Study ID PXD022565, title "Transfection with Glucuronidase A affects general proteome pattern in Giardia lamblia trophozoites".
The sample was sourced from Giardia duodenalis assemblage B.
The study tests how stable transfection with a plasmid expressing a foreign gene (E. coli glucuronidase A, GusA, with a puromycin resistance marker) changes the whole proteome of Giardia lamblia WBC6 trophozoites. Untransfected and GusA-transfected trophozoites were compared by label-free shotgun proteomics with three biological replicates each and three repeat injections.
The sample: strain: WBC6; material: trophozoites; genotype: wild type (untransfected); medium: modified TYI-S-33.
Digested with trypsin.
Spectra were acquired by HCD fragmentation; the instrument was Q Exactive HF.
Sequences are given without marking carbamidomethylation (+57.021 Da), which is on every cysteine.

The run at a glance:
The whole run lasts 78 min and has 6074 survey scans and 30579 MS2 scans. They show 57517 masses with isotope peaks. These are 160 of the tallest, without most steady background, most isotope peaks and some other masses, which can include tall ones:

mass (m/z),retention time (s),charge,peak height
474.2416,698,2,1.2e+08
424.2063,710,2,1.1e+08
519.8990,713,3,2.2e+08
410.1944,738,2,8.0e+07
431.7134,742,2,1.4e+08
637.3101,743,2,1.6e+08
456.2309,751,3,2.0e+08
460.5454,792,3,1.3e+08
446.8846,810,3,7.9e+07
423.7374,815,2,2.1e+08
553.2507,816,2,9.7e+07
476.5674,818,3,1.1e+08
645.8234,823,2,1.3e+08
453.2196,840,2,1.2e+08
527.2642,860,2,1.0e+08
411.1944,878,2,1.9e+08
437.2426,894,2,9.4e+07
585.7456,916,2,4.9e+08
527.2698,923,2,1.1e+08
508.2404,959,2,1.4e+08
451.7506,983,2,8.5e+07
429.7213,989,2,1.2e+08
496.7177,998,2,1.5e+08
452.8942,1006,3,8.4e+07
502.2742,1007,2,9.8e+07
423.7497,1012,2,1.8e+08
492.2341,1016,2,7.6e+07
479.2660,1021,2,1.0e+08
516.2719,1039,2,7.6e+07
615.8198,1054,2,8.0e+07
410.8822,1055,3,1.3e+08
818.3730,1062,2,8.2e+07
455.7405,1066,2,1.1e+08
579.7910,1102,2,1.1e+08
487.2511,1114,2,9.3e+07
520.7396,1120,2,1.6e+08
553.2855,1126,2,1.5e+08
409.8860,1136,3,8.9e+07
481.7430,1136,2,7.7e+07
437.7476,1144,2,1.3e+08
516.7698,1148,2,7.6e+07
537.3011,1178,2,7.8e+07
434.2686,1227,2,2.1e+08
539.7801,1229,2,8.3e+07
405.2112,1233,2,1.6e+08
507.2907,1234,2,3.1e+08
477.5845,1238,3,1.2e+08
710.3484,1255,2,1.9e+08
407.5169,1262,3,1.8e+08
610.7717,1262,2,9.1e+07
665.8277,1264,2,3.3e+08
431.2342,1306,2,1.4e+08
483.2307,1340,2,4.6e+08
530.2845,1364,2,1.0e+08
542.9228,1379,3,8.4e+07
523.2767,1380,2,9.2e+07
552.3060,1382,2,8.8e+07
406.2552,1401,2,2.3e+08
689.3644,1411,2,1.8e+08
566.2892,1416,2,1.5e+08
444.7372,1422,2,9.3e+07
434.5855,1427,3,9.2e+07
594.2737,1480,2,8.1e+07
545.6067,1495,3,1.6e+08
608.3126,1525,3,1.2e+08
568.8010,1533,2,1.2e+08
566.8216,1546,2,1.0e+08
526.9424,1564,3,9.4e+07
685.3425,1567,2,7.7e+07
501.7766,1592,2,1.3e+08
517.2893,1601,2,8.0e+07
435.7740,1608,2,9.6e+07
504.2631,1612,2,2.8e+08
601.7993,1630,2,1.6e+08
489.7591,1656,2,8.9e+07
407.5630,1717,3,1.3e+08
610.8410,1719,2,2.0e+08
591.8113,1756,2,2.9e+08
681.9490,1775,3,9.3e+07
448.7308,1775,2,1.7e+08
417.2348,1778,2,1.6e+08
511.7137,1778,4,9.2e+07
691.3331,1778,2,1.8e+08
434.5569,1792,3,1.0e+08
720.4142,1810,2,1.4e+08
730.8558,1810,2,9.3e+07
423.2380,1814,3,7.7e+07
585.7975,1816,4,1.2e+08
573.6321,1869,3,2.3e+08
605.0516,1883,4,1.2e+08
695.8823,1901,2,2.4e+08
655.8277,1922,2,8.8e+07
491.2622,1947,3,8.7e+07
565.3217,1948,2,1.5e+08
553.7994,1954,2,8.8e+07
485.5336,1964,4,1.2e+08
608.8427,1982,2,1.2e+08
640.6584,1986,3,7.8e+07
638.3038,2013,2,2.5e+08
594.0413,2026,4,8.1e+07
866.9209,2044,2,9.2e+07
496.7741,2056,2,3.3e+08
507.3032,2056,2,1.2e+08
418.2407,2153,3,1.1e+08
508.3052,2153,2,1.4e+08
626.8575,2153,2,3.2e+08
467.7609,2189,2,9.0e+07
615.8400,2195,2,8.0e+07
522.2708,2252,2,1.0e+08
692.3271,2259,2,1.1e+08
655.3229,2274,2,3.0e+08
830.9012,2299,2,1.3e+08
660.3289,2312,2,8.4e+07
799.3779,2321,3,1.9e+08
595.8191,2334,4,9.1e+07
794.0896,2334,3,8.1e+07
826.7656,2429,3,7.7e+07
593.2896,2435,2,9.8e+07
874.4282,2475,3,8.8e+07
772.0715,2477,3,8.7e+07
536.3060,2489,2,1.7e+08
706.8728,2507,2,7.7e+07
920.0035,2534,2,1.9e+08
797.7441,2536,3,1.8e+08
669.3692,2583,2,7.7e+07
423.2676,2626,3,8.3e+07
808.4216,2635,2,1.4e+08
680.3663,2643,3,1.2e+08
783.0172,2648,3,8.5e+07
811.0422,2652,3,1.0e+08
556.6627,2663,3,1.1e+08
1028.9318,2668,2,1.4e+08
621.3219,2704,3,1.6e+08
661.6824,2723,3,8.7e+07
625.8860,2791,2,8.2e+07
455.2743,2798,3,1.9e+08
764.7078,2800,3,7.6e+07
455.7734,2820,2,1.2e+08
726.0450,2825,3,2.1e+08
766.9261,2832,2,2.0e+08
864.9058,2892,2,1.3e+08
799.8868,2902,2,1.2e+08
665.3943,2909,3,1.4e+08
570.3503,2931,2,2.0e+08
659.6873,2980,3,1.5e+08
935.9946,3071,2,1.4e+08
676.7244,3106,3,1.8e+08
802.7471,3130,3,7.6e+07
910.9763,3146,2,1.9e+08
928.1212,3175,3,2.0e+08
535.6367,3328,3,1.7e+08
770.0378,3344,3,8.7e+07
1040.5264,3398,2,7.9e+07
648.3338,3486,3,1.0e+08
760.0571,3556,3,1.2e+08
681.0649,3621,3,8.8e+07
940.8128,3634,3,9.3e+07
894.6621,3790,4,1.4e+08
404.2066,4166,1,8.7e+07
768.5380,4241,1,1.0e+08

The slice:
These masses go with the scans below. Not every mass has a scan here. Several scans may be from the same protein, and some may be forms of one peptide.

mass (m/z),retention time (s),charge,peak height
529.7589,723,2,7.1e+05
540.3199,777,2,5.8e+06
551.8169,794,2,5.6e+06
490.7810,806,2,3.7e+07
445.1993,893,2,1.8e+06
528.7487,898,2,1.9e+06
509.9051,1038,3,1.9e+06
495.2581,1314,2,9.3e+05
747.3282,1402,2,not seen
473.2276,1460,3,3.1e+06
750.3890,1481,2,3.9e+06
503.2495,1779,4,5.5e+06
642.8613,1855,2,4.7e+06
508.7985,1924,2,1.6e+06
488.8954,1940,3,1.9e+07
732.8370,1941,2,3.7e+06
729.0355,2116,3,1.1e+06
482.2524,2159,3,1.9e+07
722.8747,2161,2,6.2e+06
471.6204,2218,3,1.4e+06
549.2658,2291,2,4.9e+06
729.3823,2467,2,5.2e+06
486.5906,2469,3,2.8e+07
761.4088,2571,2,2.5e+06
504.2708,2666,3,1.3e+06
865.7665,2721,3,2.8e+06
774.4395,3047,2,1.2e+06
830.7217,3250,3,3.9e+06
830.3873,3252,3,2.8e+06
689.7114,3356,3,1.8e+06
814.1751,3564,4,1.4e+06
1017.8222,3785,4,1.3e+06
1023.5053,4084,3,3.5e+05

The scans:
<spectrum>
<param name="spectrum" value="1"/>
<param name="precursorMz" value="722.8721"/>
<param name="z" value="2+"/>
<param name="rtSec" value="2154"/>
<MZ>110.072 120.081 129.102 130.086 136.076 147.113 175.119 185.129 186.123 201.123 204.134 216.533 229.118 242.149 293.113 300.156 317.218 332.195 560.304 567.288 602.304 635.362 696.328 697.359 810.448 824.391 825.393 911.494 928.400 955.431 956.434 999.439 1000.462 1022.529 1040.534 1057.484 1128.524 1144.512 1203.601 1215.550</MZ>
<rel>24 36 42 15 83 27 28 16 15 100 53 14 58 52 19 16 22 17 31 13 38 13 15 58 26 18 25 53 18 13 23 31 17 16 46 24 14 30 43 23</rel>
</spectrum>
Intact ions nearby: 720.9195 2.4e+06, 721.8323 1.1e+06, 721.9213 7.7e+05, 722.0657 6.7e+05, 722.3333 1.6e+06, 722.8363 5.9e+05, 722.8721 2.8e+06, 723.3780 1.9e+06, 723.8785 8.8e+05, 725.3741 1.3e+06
First choice: AGIYETLHNELGK [70%]; or AGIYETLHNEIGK [30%]
Protein: Small ribosomal subunit protein eS1 (QR46_3119, A0A132NS09)
Explained peaks for the leading candidate: [(136.076, "Imm-Y"), (697.359, "y6"), (911.494, "y8"), (204.134, "y2"), (242.149, "b3"), (1040.534, "y9"), (1203.601, "y10"), (129.102, "y1-H2O"), (602.304, "y10^2"), (560.304, "y5"), (147.113, "y1"), (810.448, "y7"), (110.072, "Imm-H"), (317.218, "y3"), (293.113, "int(YE)"), (300.156, "int(ELG)"), (1022.529, "y9-H2O"), (186.123, "y2-H2O"), (130.086, "y1-NH3"), (1128.524, "b10")]

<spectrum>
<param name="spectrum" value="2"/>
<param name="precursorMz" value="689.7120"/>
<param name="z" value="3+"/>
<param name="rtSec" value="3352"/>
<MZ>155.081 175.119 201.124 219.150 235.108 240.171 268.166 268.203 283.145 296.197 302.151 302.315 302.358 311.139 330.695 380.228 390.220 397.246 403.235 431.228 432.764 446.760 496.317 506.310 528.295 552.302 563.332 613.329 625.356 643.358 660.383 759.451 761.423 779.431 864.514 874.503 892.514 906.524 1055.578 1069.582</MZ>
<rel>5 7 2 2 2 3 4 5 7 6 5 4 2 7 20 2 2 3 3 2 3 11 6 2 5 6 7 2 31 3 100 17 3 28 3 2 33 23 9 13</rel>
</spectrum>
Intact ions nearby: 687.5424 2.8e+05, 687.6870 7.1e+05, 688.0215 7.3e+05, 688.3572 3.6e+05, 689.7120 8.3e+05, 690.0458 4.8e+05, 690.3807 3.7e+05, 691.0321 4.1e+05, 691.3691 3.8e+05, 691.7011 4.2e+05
First choice: unassigned

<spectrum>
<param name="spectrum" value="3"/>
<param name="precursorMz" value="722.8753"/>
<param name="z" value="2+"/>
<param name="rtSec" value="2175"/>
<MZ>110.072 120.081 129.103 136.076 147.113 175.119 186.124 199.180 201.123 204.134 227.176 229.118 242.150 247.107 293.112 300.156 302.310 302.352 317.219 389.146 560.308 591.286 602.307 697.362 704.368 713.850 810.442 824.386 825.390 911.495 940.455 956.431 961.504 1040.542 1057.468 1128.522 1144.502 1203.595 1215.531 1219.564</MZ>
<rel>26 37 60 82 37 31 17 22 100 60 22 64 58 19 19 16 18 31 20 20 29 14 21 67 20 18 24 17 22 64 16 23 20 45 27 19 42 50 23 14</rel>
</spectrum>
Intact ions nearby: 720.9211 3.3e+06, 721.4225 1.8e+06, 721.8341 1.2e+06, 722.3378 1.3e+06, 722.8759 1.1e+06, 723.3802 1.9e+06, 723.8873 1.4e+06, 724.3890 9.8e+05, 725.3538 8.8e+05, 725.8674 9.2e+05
First choice: AGIYETLHNELGK [70%]; or AGIYETLHNEIGK [30%]
Protein: Small ribosomal subunit protein eS1 (QR46_3119, A0A132NS09)
Explained peaks for the leading candidate: [(136.076, "Imm-Y"), (697.362, "y6"), (911.495, "y8"), (129.103, "y1-H2O"), (204.134, "y2"), (242.150, "b3"), (1203.595, "y10"), (1040.542, "y9"), (147.113, "y1"), (560.308, "y5"), (110.072, "Imm-H"), (810.442, "y7"), (602.307, "y10^2"), (317.219, "y3"), (1128.522, "b10"), (293.112, "int(YE)"), (186.124, "y2-H2O"), (300.156, "int(ELG)")]

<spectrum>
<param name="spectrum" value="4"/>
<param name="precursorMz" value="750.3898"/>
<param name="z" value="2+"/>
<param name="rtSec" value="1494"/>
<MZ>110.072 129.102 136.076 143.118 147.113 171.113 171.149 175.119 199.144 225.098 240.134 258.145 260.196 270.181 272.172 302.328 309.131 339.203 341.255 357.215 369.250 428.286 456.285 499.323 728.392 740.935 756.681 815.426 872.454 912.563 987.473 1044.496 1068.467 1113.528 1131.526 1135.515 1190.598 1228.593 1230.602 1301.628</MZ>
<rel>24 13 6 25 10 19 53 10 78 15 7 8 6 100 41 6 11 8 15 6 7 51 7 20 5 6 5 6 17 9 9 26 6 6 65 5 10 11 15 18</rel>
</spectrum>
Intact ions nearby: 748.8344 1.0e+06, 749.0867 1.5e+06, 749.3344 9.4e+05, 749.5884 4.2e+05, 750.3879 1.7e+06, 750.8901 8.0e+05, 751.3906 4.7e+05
First choice: VVAVSGDGSNDAPALK [99%]
Protein: Sodium or proton/potassium antiporter/ ATPase alpha subunit/ potassium-transporting ATPase alpha chain 1 (QR46_2549, A0A132NTT3)
Explained peaks: [(270.181, "b3"), (199.144, "b2"), (1131.526, "y12"), (171.149, "a2"), (428.286, "y4"), (1044.496, "y11"), (143.118, "int(VA-CO)"), (499.323, "y5"), (171.113, "int(VA)"), (1301.628, "y14"), (872.454, "y9"), (341.255, "a4"), (1230.602, "y13"), (129.102, "y1-H2O"), (147.113, "y1"), (987.473, "y10"), (258.145, "int(AVS)"), (369.250, "b4"), (456.285, "b5"), (240.134, "int(APA)"), (357.215, "int(VAVS)"), (260.196, "y2"), (815.426, "y8"), (728.392, "y7")]

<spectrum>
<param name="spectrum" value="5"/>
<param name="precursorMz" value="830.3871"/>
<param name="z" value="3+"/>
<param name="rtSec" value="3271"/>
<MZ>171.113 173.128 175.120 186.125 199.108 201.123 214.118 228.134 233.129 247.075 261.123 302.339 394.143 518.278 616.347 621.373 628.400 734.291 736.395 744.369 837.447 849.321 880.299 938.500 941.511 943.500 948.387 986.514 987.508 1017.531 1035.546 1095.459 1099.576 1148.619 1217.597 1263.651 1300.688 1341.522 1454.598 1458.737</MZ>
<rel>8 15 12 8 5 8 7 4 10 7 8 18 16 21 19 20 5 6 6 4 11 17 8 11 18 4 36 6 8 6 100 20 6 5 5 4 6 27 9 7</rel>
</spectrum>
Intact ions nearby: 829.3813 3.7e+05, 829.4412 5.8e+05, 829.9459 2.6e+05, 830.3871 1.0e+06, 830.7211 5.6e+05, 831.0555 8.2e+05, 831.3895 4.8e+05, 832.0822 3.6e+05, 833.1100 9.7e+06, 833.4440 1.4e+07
First choice: KGCDCIDVFMDIPTTDGYLLR [99%]
Protein: Small ribosomal subunit protein eS1 (QR46_3119, A0A132NS09)
Explained peaks: [(1035.546, "y9"), (948.387, "b8"), (1341.522, "b11"), (518.278, "y9^2"), (621.373, "y5"), (1095.459, "b9"), (849.321, "b7"), (394.143, "int(FMD)"), (175.120, "y1"), (837.447, "y7"), (938.500, "y8"), (1454.598, "b12"), (171.113, "int(PT-CO)"), (186.125, "b2"), (247.075, "int(MD)"), (736.395, "y6"), (734.291, "b6"), (1017.531, "y9-H2O"), (199.108, "int(PT)"), (1148.619, "y10"), (1263.651, "y11")]

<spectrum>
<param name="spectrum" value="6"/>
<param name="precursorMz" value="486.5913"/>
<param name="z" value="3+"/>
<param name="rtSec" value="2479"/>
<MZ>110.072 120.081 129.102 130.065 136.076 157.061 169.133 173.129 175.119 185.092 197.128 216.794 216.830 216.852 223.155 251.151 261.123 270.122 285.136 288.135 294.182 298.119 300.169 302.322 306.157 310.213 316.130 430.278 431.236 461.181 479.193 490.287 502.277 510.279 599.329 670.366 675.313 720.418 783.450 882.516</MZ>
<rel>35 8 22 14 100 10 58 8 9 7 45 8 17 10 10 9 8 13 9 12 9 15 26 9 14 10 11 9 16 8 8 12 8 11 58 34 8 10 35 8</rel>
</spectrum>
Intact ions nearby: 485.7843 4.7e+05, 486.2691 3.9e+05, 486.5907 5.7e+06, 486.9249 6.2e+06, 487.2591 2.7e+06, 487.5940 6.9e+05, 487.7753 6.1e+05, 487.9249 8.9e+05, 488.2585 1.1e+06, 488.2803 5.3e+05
First choice: EWYPVIAPAHFK [99%]
Protein: Small ribosomal subunit protein eS1 (QR46_3119, A0A132NS09)
Explained peaks: [(136.076, "Imm-Y"), (169.133, "int(PV-CO)"), (599.329, "y5"), (197.128, "int(PV)"), (110.072, "Imm-H"), (783.450, "y7"), (670.366, "y6"), (300.169, "y5^2"), (129.102, "y1-H2O"), (431.236, "y3"), (298.119, "b2-H2O"), (306.157, "int(PAH)"), (288.135, "a2"), (490.287, "y9^2"), (316.130, "b2"), (310.213, "int(PVI)"), (294.182, "y2"), (285.136, "int(HF)"), (261.123, "int(YP)"), (882.516, "y8"), (461.181, "b3-H2O"), (675.313, "b5"), (502.277, "y4"), (120.081, "Imm-F"), (479.193, "b3")]

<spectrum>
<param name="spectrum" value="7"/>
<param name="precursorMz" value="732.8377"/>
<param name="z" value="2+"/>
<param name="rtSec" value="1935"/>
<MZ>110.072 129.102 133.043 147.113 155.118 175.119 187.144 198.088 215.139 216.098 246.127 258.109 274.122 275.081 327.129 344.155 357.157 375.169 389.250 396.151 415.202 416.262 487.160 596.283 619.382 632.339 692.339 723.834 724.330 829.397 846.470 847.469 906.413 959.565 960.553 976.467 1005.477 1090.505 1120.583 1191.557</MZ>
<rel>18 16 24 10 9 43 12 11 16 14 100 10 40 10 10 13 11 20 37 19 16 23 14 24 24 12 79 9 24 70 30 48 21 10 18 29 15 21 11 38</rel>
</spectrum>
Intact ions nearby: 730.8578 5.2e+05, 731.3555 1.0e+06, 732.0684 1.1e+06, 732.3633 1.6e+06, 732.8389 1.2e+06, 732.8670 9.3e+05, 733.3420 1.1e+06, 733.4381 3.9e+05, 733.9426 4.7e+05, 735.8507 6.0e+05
First choice: CLTNFHGMDITR [99%]
Protein: Small ribosomal subunit protein eS1 (QR46_3119, A0A132NS09)
Explained peaks: [(246.127, "a2"), (692.339, "y6"), (829.397, "y7"), (175.119, "y1"), (274.122, "b2"), (1191.557, "y10"), (389.250, "y3"), (976.467, "y8"), (596.283, "y10^2"), (133.043, "a1"), (724.330, "p-NH3^2"), (1090.505, "y9"), (375.169, "b3"), (110.072, "Imm-H"), (415.202, "y7^2"), (215.139, "int(LT)"), (216.098, "int(TN)"), (187.144, "int(LT-CO)"), (357.157, "b3-H2O"), (198.088, "int(TN-H2O)"), (723.834, "p-H2O^2")]

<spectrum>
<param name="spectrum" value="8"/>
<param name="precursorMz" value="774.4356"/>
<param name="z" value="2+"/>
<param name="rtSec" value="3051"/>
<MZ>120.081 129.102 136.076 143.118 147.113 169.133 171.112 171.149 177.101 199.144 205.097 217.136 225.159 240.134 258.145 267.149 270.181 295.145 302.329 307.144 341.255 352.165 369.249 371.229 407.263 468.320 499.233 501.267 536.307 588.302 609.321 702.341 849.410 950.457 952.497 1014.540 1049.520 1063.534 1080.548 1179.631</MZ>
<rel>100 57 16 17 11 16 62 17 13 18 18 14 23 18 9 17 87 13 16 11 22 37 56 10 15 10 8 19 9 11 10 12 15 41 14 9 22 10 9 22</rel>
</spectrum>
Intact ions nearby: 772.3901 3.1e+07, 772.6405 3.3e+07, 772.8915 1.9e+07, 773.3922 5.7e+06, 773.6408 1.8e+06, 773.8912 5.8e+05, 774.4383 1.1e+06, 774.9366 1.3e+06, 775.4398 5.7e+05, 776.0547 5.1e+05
First choice: VAVVVQSSEIEKLF [99%]
Explained peaks: [(120.081, "Imm-F"), (270.181, "b3"), (171.112, "b2"), (369.249, "b4"), (341.255, "a4"), (1179.631, "y10"), (240.134, "int(EK-H2O)"), (199.144, "int(VV)"), (143.118, "a2"), (171.149, "int(VV-CO)"), (407.263, "y3"), (952.497, "y8"), (1063.534, "y9-NH3"), (468.320, "b5"), (371.229, "int(IEK)"), (258.145, "int(EK)"), (536.307, "y4"), (1080.548, "y9")]

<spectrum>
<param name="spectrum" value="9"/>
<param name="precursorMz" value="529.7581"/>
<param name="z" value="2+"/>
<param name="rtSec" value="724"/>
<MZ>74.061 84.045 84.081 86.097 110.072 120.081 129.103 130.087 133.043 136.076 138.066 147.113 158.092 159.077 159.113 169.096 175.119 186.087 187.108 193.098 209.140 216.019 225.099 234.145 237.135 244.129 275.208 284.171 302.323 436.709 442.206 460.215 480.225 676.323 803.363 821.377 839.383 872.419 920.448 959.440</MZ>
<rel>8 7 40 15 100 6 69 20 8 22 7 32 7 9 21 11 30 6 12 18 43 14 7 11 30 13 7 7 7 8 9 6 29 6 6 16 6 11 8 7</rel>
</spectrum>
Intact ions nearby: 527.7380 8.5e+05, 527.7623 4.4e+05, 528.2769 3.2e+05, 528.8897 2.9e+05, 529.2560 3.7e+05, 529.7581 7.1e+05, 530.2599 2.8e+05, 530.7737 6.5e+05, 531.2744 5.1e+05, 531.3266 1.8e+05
First choice: VSSDHDLASK [90%]
Protein: CDC19 (QR46_1506, A0A132NWL0)
Explained peaks: [(110.072, "Imm-H"), (129.103, "y1-H2O"), (84.081, "Imm-K-NH3"), (147.113, "y1"), (480.225, "y9^2"), (159.113, "a2"), (130.087, "y1-NH3"), (86.097, "Imm-L/I"), (187.108, "b2"), (872.419, "y8"), (234.145, "y2"), (169.096, "b2-H2O"), (436.709, "y8^2"), (959.440, "y9")]

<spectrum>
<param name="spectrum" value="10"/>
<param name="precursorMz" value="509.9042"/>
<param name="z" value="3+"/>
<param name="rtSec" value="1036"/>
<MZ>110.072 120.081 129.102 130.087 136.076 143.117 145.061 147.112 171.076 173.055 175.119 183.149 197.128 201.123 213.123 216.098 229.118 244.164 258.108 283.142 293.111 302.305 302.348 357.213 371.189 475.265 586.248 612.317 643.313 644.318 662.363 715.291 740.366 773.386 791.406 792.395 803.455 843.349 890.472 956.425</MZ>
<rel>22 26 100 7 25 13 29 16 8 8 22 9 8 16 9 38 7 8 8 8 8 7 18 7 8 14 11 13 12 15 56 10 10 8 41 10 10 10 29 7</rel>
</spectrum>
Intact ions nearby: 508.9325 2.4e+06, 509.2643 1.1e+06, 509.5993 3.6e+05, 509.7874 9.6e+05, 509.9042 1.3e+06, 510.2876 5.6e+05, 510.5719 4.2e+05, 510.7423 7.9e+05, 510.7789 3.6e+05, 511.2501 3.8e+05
First choice: SGAVEQLQEHCNR [99%]
Explained peaks: [(216.098, "b3"), (145.061, "b2"), (110.072, "Imm-H"), (175.119, "y1"), (586.248, "y4"), (843.349, "y6"), (715.291, "y5"), (371.189, "int(EQL)"), (956.425, "y7")]
Probably co-isolated: KVEPYLNR [z=2] - b3 357.213, y5 662.363, y6 791.406, y7 890.472

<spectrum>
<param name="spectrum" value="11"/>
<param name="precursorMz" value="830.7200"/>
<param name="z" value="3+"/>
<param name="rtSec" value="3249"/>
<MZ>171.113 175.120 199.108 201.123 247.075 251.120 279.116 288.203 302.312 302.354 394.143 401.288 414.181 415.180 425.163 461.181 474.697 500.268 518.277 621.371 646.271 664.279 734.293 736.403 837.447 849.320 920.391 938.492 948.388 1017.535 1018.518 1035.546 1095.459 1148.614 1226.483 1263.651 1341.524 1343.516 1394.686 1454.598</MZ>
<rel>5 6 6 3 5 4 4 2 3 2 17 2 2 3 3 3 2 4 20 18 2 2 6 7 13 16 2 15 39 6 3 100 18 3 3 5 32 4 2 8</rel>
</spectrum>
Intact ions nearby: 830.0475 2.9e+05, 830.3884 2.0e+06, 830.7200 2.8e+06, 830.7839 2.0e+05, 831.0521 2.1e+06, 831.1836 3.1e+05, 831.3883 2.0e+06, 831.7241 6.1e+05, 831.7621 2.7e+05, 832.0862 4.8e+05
First choice: KGCDCIDVFMDIPTTDGYLLR selected as M+1 [99%]
Protein: Small ribosomal subunit protein eS1 (QR46_3119, A0A132NS09)
Explained peaks: [(1035.546, "y9"), (948.388, "b8"), (1341.524, "b11"), (518.277, "y9^2"), (621.371, "y5"), (1095.459, "b9"), (394.143, "int(FMD)"), (849.320, "b7"), (938.492, "y8"), (837.447, "y7"), (1454.598, "b12"), (736.403, "y6"), (199.108, "int(PT)"), (734.293, "b6"), (175.120, "y1"), (1017.535, "y9-H2O"), (171.113, "int(PT-CO)"), (1263.651, "y11"), (247.075, "int(MD)"), (251.120, "int(FM-CO)"), (279.116, "int(FM)"), (461.181, "b4"), (425.163, "b7^2"), (1018.518, "y9-NH3"), (1226.483, "b10"), (415.180, "int(PTTD)"), (1148.614, "y10"), (474.697, "b8^2"), (401.288, "y3"), (288.203, "y2"), (920.391, "a8"), (1394.686, "y12")]

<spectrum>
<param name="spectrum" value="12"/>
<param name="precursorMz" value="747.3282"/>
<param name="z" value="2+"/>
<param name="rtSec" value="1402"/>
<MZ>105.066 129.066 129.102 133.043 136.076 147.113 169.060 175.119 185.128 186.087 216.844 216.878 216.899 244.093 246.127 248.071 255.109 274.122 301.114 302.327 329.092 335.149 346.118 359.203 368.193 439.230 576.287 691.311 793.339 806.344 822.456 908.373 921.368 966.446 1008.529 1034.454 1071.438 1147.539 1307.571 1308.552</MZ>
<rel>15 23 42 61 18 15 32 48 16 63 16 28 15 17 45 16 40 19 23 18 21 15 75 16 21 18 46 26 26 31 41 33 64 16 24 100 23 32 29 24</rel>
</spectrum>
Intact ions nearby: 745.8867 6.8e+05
First choice: unidentified

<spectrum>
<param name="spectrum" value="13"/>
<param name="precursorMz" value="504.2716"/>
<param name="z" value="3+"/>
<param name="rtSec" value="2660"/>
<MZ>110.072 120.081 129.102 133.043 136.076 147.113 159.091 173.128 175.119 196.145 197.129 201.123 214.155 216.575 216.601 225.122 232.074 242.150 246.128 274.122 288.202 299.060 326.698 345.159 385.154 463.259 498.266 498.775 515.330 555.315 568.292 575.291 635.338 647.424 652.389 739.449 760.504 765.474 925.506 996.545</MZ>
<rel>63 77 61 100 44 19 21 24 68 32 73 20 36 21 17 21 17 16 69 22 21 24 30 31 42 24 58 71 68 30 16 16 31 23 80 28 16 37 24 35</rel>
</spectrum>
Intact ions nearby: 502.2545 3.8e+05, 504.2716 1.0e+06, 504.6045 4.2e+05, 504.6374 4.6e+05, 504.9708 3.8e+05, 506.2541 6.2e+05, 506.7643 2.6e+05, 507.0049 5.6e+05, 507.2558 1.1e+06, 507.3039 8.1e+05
First choice: QLCLACLHNILR [99%]
Protein: CDC19 (QR46_1506, A0A132NWL0)
Explained peaks: [(133.043, "Imm-C(cam)"), (652.389, "y5"), (498.775, "y8^2"), (246.128, "int(LC-CO)"), (175.119, "y1"), (515.330, "y4"), (110.072, "Imm-H"), (498.266, "p-H2O^3"), (385.154, "b3-NH3"), (765.474, "y6"), (214.155, "a2"), (996.545, "y8"), (345.159, "int(CLA)"), (635.338, "y10^2"), (555.315, "y9^2"), (326.698, "y5^2"), (463.259, "y7^2"), (925.506, "y7"), (274.122, "int(LC)"), (288.202, "y2"), (225.122, "b2-NH3"), (232.074, "int(AC)"), (242.150, "b2"), (568.292, "b5-H2O")]

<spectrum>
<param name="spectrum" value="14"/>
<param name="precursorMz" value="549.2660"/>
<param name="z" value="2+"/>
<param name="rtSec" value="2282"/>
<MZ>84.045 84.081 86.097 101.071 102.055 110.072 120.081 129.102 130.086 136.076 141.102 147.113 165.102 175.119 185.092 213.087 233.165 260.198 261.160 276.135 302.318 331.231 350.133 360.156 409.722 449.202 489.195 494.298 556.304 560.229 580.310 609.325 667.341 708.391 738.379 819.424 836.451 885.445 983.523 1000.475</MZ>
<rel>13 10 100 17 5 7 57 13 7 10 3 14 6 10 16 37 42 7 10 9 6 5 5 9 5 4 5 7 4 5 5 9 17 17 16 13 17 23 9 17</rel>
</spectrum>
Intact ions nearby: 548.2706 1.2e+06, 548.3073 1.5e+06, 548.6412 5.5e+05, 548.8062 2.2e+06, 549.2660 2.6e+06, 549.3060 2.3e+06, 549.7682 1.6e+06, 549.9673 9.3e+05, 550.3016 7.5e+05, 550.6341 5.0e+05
First choice: PDFASYLER [99%]
Explained peaks: [(86.097, "Imm-L/I"), (120.081, "Imm-F"), (213.087, "b2"), (885.445, "y7"), (667.341, "y5"), (1000.475, "y8"), (185.092, "a2"), (738.379, "y6"), (84.045, "Imm-E-H2O"), (136.076, "Imm-Y"), (175.119, "y1"), (360.156, "b3"), (580.310, "y4"), (102.055, "Imm-E")]

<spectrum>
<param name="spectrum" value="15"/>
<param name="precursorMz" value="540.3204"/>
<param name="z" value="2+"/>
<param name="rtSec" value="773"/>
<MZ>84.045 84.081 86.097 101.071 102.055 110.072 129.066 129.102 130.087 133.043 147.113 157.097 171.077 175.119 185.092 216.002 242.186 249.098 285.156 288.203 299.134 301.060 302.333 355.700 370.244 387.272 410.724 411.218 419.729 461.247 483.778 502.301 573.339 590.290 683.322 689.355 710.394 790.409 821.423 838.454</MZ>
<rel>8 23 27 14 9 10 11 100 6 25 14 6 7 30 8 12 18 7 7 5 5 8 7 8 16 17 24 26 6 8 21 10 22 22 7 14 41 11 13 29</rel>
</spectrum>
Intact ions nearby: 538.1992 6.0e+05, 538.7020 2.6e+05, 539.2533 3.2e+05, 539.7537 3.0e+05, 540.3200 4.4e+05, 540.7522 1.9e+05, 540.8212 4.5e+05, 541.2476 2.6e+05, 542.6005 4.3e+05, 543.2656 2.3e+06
First choice: LKQHADVIR [99%]
Explained peaks: [(710.394, "y6"), (175.119, "y1"), (838.454, "y7"), (86.097, "Imm-L/I"), (411.218, "y7-NH3^2"), (410.724, "y7-H2O^2"), (84.081, "Imm-K-NH3"), (573.339, "y5"), (483.778, "y8^2"), (242.186, "b2"), (387.272, "y3"), (370.244, "b3"), (101.071, "Imm-Q"), (821.423, "y7-NH3"), (110.072, "Imm-H"), (502.301, "y4"), (84.045, "Imm-Q-NH3"), (355.700, "y6^2"), (419.729, "y7^2"), (288.203, "y2")]

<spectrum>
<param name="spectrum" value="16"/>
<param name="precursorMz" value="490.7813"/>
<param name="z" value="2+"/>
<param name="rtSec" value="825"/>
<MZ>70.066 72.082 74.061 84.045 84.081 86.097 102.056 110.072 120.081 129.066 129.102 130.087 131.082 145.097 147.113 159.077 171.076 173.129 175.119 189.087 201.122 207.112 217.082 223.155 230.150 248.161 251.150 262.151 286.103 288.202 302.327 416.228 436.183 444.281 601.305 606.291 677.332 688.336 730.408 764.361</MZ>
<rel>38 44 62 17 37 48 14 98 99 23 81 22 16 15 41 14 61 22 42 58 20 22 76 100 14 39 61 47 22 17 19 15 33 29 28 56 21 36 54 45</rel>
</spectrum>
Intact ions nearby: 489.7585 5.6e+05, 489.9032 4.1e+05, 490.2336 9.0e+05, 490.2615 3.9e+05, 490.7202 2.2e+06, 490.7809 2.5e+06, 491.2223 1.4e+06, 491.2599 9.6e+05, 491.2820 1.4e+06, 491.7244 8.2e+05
First choice: HIGQTPVTK [99%]
Protein: Small ribosomal subunit protein eS1 (QR46_3119, A0A132NS09)
Explained peaks: [(223.155, "a2"), (110.072, "Imm-H"), (129.102, "y1-H2O"), (74.061, "Imm-T"), (251.150, "b2"), (730.408, "y7"), (86.097, "Imm-L/I"), (72.082, "Imm-V"), (147.113, "y1"), (248.161, "y2"), (70.066, "Imm-P"), (84.081, "Imm-K-NH3"), (444.281, "y4"), (130.087, "y1-NH3"), (84.045, "Imm-Q-NH3"), (230.150, "y2-H2O")]
Probably co-isolated: TDSAGLCEK [z=2] - b2 217.082, y3 436.183, y5 606.291, y6 677.332, y7 764.361

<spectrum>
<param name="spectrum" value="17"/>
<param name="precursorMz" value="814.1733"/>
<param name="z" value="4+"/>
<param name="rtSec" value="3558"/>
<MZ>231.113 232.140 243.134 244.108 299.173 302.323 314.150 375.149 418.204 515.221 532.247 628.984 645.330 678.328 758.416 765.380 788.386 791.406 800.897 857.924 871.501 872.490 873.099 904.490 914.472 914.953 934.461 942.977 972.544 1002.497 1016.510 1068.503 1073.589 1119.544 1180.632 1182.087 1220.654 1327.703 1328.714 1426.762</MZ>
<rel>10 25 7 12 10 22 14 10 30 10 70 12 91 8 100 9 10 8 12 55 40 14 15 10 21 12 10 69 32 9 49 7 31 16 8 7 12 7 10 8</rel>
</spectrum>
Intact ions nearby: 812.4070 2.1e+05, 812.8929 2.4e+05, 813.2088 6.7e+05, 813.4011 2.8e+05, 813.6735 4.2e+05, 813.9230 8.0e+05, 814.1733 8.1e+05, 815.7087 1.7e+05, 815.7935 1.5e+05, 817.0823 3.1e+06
First choice: KTEPSPENVHPLEAANIGFFTTLILNGEGR selected as M+2 [99%]
Protein: Sodium or proton/potassium antiporter/ ATPase alpha subunit/ potassium-transporting ATPase alpha chain 1 (QR46_2549, A0A132NTT3)
Explained peaks: [(758.416, "y7"), (645.330, "y6"), (532.247, "y5"), (942.977, "b18^2"), (857.924, "b16^2"), (1016.510, "b19^2"), (871.501, "y8"), (972.544, "y9"), (1073.589, "y10"), (418.204, "y4"), (232.140, "y2"), (914.472, "b17^2"), (1119.544, "b10"), (628.984, "b18^3"), (800.897, "b15^2"), (1220.654, "y11"), (515.221, "y5-NH3"), (299.173, "int(ANI)"), (934.461, "b18-NH3^2"), (765.380, "b14^2"), (1182.087, "b22-H2O^2"), (243.134, "int(LE)")]

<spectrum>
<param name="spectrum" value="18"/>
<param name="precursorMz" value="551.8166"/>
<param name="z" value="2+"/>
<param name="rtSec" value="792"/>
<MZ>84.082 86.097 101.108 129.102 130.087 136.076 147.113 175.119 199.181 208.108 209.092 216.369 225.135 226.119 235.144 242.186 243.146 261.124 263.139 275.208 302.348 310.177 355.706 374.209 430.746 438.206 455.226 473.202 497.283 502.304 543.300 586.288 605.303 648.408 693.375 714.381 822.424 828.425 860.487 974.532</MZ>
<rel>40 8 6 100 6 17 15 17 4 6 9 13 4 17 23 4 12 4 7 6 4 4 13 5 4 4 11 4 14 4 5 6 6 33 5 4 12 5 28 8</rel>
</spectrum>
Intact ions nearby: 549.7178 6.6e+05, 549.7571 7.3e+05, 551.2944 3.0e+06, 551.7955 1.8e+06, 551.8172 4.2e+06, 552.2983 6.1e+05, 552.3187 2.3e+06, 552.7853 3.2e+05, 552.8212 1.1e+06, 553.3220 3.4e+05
First choice: KNPDPYLKK [99%]
Protein: Small ribosomal subunit protein eS1 (QR46_3119, A0A132NS09)
Explained peaks: [(129.102, "y1-H2O"), (84.082, "Imm-K-NH3"), (648.408, "y5"), (860.487, "y7"), (226.119, "b2-NH3"), (136.076, "Imm-Y"), (147.113, "y1"), (243.146, "b2"), (455.226, "b4"), (974.532, "y8"), (86.097, "Imm-L/I"), (275.208, "y2"), (101.108, "a1"), (130.087, "y1-NH3"), (586.288, "int(PDPYL)"), (828.425, "b7"), (543.300, "p-NH3^2"), (374.209, "int(PYL)"), (502.304, "int(PYLK)"), (714.381, "int(PDPYLK)"), (473.202, "int(PDPY)"), (225.135, "b2-H2O"), (430.746, "y7^2")]

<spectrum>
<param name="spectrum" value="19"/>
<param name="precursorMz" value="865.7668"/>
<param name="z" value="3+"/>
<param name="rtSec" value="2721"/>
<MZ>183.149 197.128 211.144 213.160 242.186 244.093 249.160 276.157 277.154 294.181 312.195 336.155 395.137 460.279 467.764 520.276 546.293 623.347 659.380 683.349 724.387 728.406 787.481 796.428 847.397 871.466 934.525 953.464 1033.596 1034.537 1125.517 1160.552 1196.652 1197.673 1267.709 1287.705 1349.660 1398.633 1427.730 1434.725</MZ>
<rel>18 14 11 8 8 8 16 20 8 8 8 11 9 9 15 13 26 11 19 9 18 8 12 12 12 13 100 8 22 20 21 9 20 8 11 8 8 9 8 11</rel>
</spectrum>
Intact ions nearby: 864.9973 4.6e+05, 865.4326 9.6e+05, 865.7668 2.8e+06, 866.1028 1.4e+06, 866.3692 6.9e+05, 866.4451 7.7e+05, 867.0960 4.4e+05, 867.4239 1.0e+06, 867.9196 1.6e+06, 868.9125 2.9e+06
First choice: IYKDYINEQCAYVPITYALKE selected as M+1 [99%]
Explained peaks: [(934.525, "y8"), (546.293, "int(PITYA)"), (1033.596, "y9"), (276.157, "y2"), (1196.652, "y10"), (659.380, "int(PITYAL)"), (183.149, "int(PI-CO)"), (724.387, "y6"), (249.160, "a2"), (467.764, "y8^2"), (197.128, "int(VP)"), (520.276, "b4"), (796.428, "b6"), (623.347, "y5"), (211.144, "int(PI)"), (336.155, "int(TYA)"), (1267.709, "y11"), (683.349, "b5"), (460.279, "y4"), (395.137, "int(CAY)"), (1398.633, "b11"), (312.195, "int(PIT)"), (1427.730, "y12"), (244.093, "int(NE)"), (294.181, "int(PIT-H2O)"), (242.186, "int(LK)"), (277.154, "b2")]

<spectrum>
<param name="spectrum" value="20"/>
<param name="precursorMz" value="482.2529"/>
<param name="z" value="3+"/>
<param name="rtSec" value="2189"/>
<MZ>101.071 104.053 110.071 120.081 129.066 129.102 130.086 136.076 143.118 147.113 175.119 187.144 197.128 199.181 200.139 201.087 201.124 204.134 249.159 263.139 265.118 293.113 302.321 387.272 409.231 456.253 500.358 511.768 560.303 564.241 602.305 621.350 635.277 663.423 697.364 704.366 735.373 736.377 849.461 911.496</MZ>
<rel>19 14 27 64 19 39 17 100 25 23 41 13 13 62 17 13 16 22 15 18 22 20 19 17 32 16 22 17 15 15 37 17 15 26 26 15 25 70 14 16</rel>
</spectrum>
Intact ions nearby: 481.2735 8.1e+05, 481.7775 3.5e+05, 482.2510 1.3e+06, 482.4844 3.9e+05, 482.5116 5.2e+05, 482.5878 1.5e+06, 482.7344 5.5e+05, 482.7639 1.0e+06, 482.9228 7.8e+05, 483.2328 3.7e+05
First choice: AGIYETLHNELGK [70%]; or AGIYETLHNEIGK [30%]
Protein: Small ribosomal subunit protein eS1 (QR46_3119, A0A132NS09)
Explained peaks for the leading candidate: [(136.076, "Imm-Y"), (129.102, "y1-H2O"), (602.305, "y10^2"), (110.071, "Imm-H"), (697.364, "y6"), (147.113, "y1"), (204.134, "y2"), (101.071, "a2"), (129.066, "b2"), (130.086, "y1-NH3"), (511.768, "y9-H2O^2"), (911.496, "y8"), (456.253, "y8^2"), (560.303, "y5")]

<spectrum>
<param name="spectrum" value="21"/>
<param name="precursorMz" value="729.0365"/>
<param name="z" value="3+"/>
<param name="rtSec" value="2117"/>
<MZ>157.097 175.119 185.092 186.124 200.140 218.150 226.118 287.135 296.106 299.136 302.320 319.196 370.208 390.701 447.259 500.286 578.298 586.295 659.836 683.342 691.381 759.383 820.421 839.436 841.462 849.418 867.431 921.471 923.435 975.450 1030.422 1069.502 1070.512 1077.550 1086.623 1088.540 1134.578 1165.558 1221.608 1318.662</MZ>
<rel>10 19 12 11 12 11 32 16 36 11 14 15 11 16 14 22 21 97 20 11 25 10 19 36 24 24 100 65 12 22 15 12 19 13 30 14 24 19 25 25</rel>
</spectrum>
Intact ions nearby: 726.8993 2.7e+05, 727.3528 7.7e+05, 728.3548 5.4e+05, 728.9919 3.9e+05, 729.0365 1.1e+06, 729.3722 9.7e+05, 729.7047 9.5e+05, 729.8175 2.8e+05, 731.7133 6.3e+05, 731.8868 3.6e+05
First choice: RVESGGPPSPSGGVTELMQTAK [99%]
Explained peaks: [(867.431, "b9"), (586.295, "b6"), (921.471, "y8"), (839.436, "a9"), (1318.662, "y13"), (1221.608, "y12"), (691.381, "y6"), (849.418, "b9-H2O"), (1134.578, "y11"), (578.298, "y5"), (659.836, "y13^2"), (820.421, "y7"), (1165.558, "b13"), (390.701, "b8^2"), (319.196, "y3"), (447.259, "y4"), (1077.550, "y10"), (200.140, "y2-H2O"), (185.092, "int(PS)"), (218.150, "y2"), (299.136, "int(SGGP)"), (683.342, "b7"), (157.097, "int(GV)")]

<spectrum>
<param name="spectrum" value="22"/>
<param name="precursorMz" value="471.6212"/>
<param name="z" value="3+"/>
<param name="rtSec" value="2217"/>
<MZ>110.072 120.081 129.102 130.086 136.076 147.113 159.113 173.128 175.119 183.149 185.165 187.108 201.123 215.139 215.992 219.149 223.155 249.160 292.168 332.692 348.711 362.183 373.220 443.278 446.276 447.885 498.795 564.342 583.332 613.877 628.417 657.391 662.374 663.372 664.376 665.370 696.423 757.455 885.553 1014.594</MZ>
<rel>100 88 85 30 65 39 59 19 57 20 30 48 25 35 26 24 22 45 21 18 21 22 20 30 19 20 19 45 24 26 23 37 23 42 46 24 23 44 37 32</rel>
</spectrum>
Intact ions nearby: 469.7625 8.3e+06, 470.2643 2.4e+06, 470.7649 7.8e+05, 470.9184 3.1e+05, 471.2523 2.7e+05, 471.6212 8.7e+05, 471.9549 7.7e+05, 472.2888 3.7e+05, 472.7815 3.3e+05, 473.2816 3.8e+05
First choice: VSVLEKENLLLR [99%]
Explained peaks: [(159.113, "a2"), (175.119, "y1"), (187.108, "b2"), (564.342, "y9^2"), (757.455, "y6"), (657.391, "y11^2"), (885.553, "y7"), (1014.594, "y8"), (443.278, "y7^2"), (613.877, "y10^2"), (628.417, "y5"), (498.795, "y8-H2O^2")]

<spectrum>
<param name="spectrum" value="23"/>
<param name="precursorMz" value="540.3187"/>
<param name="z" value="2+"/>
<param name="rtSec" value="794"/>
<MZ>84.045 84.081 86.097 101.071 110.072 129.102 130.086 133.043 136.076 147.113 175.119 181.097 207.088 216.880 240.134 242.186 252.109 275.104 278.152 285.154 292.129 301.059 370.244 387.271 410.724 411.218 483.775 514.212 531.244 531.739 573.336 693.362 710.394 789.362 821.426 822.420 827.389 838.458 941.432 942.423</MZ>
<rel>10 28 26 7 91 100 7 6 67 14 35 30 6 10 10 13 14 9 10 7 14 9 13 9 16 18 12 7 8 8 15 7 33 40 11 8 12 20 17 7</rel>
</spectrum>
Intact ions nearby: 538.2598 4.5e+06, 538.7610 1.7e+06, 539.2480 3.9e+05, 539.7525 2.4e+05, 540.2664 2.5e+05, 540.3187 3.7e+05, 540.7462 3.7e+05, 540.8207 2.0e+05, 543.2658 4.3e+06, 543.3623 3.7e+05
The same precursor as scan 15 and at about the same time. Recurring here: that scan's b2, b3, y1, y3, y5, y6, y7 and y8^2.
First choice: LKQHADVIR [99%]
Explained peaks: [(110.072, "Imm-H"), (175.119, "y1"), (710.394, "y6"), (84.081, "Imm-K-NH3"), (86.097, "Imm-L/I"), (838.458, "y7"), (411.218, "y7-NH3^2"), (410.724, "y7-H2O^2"), (573.336, "y5"), (242.186, "b2"), (370.244, "b3"), (483.775, "y8^2"), (821.426, "y7-NH3"), (84.045, "Imm-Q-NH3"), (387.271, "y3"), (101.071, "Imm-Q"), (693.362, "b6")]

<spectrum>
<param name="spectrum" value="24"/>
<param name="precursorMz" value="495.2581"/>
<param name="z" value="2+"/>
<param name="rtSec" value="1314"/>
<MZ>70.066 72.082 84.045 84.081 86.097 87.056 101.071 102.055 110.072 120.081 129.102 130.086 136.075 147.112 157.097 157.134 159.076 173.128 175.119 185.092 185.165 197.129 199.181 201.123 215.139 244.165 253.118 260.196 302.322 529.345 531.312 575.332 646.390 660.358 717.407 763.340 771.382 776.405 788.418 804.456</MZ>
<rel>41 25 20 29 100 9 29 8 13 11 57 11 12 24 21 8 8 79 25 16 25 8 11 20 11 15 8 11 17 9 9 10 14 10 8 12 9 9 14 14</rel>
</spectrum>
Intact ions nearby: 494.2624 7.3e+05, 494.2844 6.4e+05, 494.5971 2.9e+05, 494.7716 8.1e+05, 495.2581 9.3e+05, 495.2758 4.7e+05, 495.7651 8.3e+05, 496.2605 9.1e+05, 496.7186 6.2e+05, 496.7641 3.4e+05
First choice: GDASEAGILR selected as M+1 [45%]; or other [55%]
Protein: Sodium or proton/potassium antiporter/ ATPase alpha subunit/ potassium-transporting ATPase alpha chain 1 (QR46_2549, A0A132NTT3), if the peptide is right
Explained peaks: [(86.097, "Imm-L/I"), (175.119, "y1"), (84.045, "Imm-E-H2O"), (529.345, "y5"), (102.055, "Imm-E")]

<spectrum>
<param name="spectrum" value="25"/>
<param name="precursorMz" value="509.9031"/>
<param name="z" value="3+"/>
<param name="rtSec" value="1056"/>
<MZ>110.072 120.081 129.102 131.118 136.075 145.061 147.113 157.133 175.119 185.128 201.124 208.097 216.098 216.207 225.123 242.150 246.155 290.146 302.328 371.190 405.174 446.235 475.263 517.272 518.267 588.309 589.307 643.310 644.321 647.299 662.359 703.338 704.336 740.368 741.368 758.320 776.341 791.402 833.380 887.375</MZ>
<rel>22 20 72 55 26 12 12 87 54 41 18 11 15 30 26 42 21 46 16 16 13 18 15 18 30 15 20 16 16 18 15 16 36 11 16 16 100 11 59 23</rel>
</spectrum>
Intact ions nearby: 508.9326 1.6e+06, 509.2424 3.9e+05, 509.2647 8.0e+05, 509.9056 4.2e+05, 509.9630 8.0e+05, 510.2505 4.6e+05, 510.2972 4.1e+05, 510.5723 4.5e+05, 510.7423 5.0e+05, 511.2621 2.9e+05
The same precursor as scan 10 and at about the same time. The peaks in common include scan 10's b2, b3 and y1.
First choice: SGAVEQLQEHCNR [90%]
Explained peaks: [(175.119, "y1"), (110.072, "Imm-H"), (216.098, "b3"), (145.061, "b2")]
Probably co-isolated: LQEELDDR [z=2] - b2 242.150, y2 290.146, b3 371.190, y3 405.174, y5 647.299, y6 776.341

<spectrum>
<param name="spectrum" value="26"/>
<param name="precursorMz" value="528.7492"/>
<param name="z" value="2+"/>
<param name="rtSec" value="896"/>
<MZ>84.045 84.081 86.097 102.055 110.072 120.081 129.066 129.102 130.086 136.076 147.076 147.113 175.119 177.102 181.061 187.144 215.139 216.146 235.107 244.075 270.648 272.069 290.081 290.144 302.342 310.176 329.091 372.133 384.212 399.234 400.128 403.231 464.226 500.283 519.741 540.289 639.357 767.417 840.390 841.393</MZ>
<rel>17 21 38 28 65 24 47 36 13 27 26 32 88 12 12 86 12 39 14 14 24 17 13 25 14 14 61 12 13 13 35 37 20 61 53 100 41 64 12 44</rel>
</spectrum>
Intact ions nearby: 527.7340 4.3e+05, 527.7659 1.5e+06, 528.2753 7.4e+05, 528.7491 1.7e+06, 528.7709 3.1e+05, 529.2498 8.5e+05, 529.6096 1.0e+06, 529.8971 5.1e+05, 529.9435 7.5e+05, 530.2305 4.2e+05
First choice: ECGAVHIDR [99%]
Explained peaks: [(540.289, "y4"), (175.119, "y1"), (110.072, "Imm-H"), (767.417, "y7"), (329.091, "b3-H2O"), (519.741, "p-H2O^2"), (129.066, "int(GA)"), (639.357, "y5"), (86.097, "Imm-L/I"), (403.231, "y3"), (400.128, "b4-H2O"), (102.055, "a1"), (290.144, "y2"), (270.648, "y4^2"), (464.226, "y8^2"), (84.045, "Imm-E-H2O"), (272.069, "b2-H2O"), (290.081, "b2"), (384.212, "y7^2")]

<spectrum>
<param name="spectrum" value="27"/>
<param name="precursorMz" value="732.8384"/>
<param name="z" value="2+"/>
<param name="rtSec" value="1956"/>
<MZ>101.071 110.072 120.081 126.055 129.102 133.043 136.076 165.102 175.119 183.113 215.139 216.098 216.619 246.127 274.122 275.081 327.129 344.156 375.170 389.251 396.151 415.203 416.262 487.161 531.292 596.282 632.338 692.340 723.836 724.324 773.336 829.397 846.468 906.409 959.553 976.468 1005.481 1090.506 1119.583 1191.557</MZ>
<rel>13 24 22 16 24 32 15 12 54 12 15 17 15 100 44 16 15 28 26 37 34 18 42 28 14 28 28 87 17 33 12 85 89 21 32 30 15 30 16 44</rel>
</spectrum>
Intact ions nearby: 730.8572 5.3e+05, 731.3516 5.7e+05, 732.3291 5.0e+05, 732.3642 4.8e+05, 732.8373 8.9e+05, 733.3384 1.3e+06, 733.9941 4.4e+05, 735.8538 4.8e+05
The same precursor as scan 7 and at about the same time. The peaks in common include that scan's y3, y6, y7, y7^2, y8, y9, y10 and y10^2.
First choice: CLTNFHGMDITR [99%]
Protein: Small ribosomal subunit protein eS1 (QR46_3119, A0A132NS09)
Explained peaks: [(246.127, "a2"), (692.340, "y6"), (829.397, "y7"), (175.119, "y1"), (274.122, "b2"), (1191.557, "y10"), (389.251, "y3"), (724.324, "p-NH3^2"), (133.043, "a1"), (976.468, "y8"), (1090.506, "y9"), (596.282, "y10^2"), (375.170, "b3"), (110.072, "Imm-H"), (120.081, "Imm-F"), (415.203, "y7^2"), (216.098, "int(TN)"), (723.836, "p-H2O^2"), (215.139, "int(LT)"), (773.336, "b6")]
Probably co-isolated: ETNCLITTDGLAR [z=2] - y4 416.262, y5 531.292, y6 632.338, y8 846.468, y9 959.553, y10 1119.583

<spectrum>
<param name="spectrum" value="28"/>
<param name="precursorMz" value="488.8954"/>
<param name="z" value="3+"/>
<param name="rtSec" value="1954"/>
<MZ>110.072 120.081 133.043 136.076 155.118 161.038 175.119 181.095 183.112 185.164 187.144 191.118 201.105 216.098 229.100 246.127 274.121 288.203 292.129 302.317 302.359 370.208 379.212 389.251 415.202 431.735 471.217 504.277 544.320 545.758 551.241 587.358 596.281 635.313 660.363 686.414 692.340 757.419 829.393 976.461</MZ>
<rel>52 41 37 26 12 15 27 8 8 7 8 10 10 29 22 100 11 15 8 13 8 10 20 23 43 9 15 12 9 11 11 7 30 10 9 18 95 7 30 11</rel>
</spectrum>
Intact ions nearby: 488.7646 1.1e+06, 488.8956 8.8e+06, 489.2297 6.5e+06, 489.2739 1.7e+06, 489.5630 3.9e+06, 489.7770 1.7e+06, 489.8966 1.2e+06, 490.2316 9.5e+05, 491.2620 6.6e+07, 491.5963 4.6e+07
Same neutral mass as scan 27, in a different charge state and at about the same time. Recurring here: that scan's b2, y1, y3, y6, y7, y7^2, y8 and y10^2.
First choice: CLTNFHGMDITR [99%]
Protein: Small ribosomal subunit protein eS1 (QR46_3119, A0A132NS09)
Explained peaks: [(246.127, "a2"), (692.340, "y6"), (110.072, "Imm-H"), (415.202, "y7^2"), (120.081, "Imm-F"), (133.043, "a1"), (829.393, "y7"), (596.281, "y10^2"), (216.098, "int(TN)"), (175.119, "y1"), (389.251, "y3"), (504.277, "y4"), (545.758, "y9^2"), (274.121, "b2"), (976.461, "y8"), (635.313, "y5")]

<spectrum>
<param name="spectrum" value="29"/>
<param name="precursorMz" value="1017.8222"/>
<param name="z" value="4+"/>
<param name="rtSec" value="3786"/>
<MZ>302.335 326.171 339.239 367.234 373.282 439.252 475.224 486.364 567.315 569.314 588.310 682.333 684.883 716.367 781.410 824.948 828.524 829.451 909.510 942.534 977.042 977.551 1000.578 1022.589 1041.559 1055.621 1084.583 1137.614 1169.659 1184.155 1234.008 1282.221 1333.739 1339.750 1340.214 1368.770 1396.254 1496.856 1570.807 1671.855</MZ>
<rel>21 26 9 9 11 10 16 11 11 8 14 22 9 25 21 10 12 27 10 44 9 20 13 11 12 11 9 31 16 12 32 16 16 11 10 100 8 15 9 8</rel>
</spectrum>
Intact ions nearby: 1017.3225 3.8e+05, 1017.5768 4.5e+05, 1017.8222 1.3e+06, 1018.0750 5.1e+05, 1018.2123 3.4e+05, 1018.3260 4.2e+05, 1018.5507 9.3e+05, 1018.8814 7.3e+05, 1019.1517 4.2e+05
First choice: unassigned

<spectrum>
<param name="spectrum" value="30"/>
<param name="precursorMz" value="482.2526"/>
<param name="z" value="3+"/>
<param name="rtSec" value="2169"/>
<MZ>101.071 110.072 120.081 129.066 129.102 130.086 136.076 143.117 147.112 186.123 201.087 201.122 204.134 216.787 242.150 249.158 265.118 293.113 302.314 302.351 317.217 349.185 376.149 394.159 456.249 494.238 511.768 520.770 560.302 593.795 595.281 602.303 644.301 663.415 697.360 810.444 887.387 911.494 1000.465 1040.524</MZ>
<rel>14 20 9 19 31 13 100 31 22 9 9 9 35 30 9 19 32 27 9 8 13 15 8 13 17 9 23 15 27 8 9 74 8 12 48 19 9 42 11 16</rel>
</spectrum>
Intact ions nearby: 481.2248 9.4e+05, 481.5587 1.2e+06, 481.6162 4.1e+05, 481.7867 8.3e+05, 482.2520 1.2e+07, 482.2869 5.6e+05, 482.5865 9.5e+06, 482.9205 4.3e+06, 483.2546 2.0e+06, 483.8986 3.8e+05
First choice: AGIYETLHNELGK [70%]; or AGIYETLHNEIGK [30%]
Protein: Small ribosomal subunit protein eS1 (QR46_3119, A0A132NS09)
Explained peaks for the leading candidate: [(136.076, "Imm-Y"), (602.303, "y10^2"), (697.360, "y6"), (911.494, "y8"), (204.134, "y2"), (265.118, "int(YE-CO)"), (129.102, "y1-H2O"), (560.302, "y5"), (293.113, "int(YE)"), (511.768, "y9-H2O^2"), (147.112, "y1"), (110.072, "Imm-H"), (129.066, "b2"), (810.444, "y7"), (456.249, "y8^2"), (520.770, "y9^2"), (349.185, "y6^2"), (101.071, "a2"), (317.217, "y3"), (394.159, "int(YET)"), (130.086, "y1-NH3"), (186.123, "y2-H2O"), (494.238, "int(LHNE)"), (242.150, "b3"), (376.149, "int(YET-H2O)"), (593.795, "y10-NH3^2")]

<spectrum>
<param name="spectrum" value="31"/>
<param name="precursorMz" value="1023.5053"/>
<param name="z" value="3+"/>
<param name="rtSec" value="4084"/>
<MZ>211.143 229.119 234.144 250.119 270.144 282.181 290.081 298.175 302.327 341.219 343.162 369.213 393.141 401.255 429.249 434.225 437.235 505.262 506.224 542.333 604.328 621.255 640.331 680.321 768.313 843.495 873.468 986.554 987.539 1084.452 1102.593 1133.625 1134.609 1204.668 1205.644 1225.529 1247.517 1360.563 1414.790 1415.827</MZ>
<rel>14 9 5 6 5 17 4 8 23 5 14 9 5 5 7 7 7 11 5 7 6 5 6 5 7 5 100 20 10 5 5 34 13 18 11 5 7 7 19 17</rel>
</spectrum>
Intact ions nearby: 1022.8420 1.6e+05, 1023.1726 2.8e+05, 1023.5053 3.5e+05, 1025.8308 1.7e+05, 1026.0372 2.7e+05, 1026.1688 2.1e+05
First choice: DLNYDFSTQYLGM[Oxidation]SPLAFLPTAVAEASK selected as M+3 [99%]
Explained peaks: [(873.468, "y9"), (1133.625, "y11"), (986.554, "y10"), (1414.790, "y14"), (1204.668, "y12"), (282.181, "int(PLA)"), (211.143, "int(PL)"), (343.162, "b3"), (505.262, "y5"), (229.119, "b2"), (369.213, "int(SPLA)"), (298.175, "int(SPL)"), (542.333, "int(PLAFL)"), (434.225, "y4"), (429.249, "int(PLAF)"), (437.235, "y9^2"), (1247.517, "b10"), (768.313, "b6"), (604.328, "y6"), (393.141, "int(NYD)"), (270.144, "int(PTA)"), (621.255, "b5"), (234.144, "y2"), (506.224, "b4"), (1084.452, "b9")]

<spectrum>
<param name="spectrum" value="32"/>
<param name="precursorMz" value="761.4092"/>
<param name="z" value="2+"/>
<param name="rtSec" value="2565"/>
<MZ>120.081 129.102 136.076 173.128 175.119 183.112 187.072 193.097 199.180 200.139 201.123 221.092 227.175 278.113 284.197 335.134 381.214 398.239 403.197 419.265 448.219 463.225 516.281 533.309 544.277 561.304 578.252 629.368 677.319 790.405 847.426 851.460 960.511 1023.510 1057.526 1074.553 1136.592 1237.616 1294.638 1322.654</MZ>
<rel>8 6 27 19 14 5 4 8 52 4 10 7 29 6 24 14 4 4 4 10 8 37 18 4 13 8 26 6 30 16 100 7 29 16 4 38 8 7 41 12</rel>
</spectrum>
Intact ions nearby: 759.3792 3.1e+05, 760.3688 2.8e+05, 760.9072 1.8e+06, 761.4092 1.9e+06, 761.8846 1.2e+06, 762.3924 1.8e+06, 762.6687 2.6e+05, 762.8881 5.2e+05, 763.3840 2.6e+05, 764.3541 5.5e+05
First choice: LLGYNLGLVDSSNR selected as M+1 [99%]
Explained peaks: [(847.426, "y8"), (199.180, "a2"), (1294.638, "y12"), (1074.553, "y10"), (463.225, "y4"), (677.319, "y6"), (960.511, "y9"), (227.175, "b2"), (136.076, "Imm-Y"), (578.252, "y5"), (284.197, "b3"), (790.405, "y7"), (335.134, "int(GYN)"), (175.119, "y1"), (544.277, "b5-NH3"), (448.219, "int(LGYN)"), (193.097, "int(GY-CO)"), (561.304, "b5"), (221.092, "int(GY)"), (1237.616, "y11"), (278.113, "int(YN)"), (1057.526, "y10-NH3"), (533.309, "a5"), (398.239, "int(NLGL)")]

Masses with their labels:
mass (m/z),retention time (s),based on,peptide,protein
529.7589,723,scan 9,VSSDHDLASK,CDC19 (A0A132NWL0)
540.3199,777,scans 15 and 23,LKQHADVIR,-
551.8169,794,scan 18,KNPDPYLKK,Small ribosomal subunit protein eS1 (A0A132NS09)
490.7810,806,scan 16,HIGQTPVTK,Small ribosomal subunit protein eS1 (A0A132NS09)
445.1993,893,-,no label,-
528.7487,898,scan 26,ECGAVHIDR,-
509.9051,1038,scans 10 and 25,SGAVEQLQEHCNR,-
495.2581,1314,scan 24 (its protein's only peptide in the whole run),GDASEAGILR selected as M+1 (only a guess),"Sodium or proton/potassium antiporter/ ATPase alpha subunit/ potassium-transporting ATPase alpha chain 1 (A0A132NTT3), if the peptide is right (rests on one peptide)"
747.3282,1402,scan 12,no label,-
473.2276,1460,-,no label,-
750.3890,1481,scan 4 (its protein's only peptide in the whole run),VVAVSGDGSNDAPALK,Sodium or proton/potassium antiporter/ ATPase alpha subunit/ potassium-transporting ATPase alpha chain 1 (A0A132NTT3) (rests on one peptide)
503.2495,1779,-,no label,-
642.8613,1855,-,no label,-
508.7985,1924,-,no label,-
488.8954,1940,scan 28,CLTNFHGMDITR,Small ribosomal subunit protein eS1 (A0A132NS09)
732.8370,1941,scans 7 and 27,CLTNFHGMDITR,Small ribosomal subunit protein eS1 (A0A132NS09)
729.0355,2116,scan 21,RVESGGPPSPSGGVTELMQTAK,-
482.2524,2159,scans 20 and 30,AGIYETLHNELGK (I or L uncertain),Small ribosomal subunit protein eS1 (A0A132NS09)
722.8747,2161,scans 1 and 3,AGIYETLHNELGK (I or L uncertain),Small ribosomal subunit protein eS1 (A0A132NS09)
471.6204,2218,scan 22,VSVLEKENLLLR,-
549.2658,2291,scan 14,PDFASYLER,-
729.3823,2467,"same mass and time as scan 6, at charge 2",EWYPVIAPAHFK,Small ribosomal subunit protein eS1 (A0A132NS09)
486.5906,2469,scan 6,EWYPVIAPAHFK,Small ribosomal subunit protein eS1 (A0A132NS09)
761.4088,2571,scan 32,LLGYNLGLVDSSNR selected as M+1,-
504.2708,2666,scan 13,QLCLACLHNILR,CDC19 (A0A132NWL0)
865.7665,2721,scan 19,IYKDYINEQCAYVPITYALKE selected as M+1,-
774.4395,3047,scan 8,VAVVVQSSEIEKLF,-
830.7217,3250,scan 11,KGCDCIDVFMDIPTTDGYLLR selected as M+1,Small ribosomal subunit protein eS1 (A0A132NS09)
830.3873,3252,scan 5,KGCDCIDVFMDIPTTDGYLLR,Small ribosomal subunit protein eS1 (A0A132NS09)
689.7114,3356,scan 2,no label,-
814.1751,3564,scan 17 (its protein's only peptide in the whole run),KTEPSPENVHPLEAANIGFFTTLILNGEGR selected as M+2,Sodium or proton/potassium antiporter/ ATPase alpha subunit/ potassium-transporting ATPase alpha chain 1 (A0A132NTT3) (rests on one peptide)
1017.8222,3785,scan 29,no label,-
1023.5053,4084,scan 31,DLNYDFSTQYLGM[Oxidation]SPLAFLPTAVAEASK selected as M+3,-

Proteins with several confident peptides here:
- Scans 1, 3, 5, 6, 7, 11, 16, 18, 20, 27, 28 and 30: 6 peptides of Small ribosomal subunit protein eS1 (QR46_3119, A0A132NS09). These scans cover residues 17-37, 40-48, 96-107, 116-136 and 166-178 of its 247 residues.
- Scans 4 and 17: 2 peptides of Sodium or proton/potassium antiporter/ ATPase alpha subunit/ potassium-transporting ATPase alpha chain 1 (QR46_2549, A0A132NTT3). These scans cover residues 331-360 and 978-993 of its 1352 residues. Scan 24 may belong here too.
- Scans 9 and 13: 2 peptides of CDC19 (QR46_1506, A0A132NWL0). These scans cover residues 1191-1200 and 1304-1315 of its 1318 residues.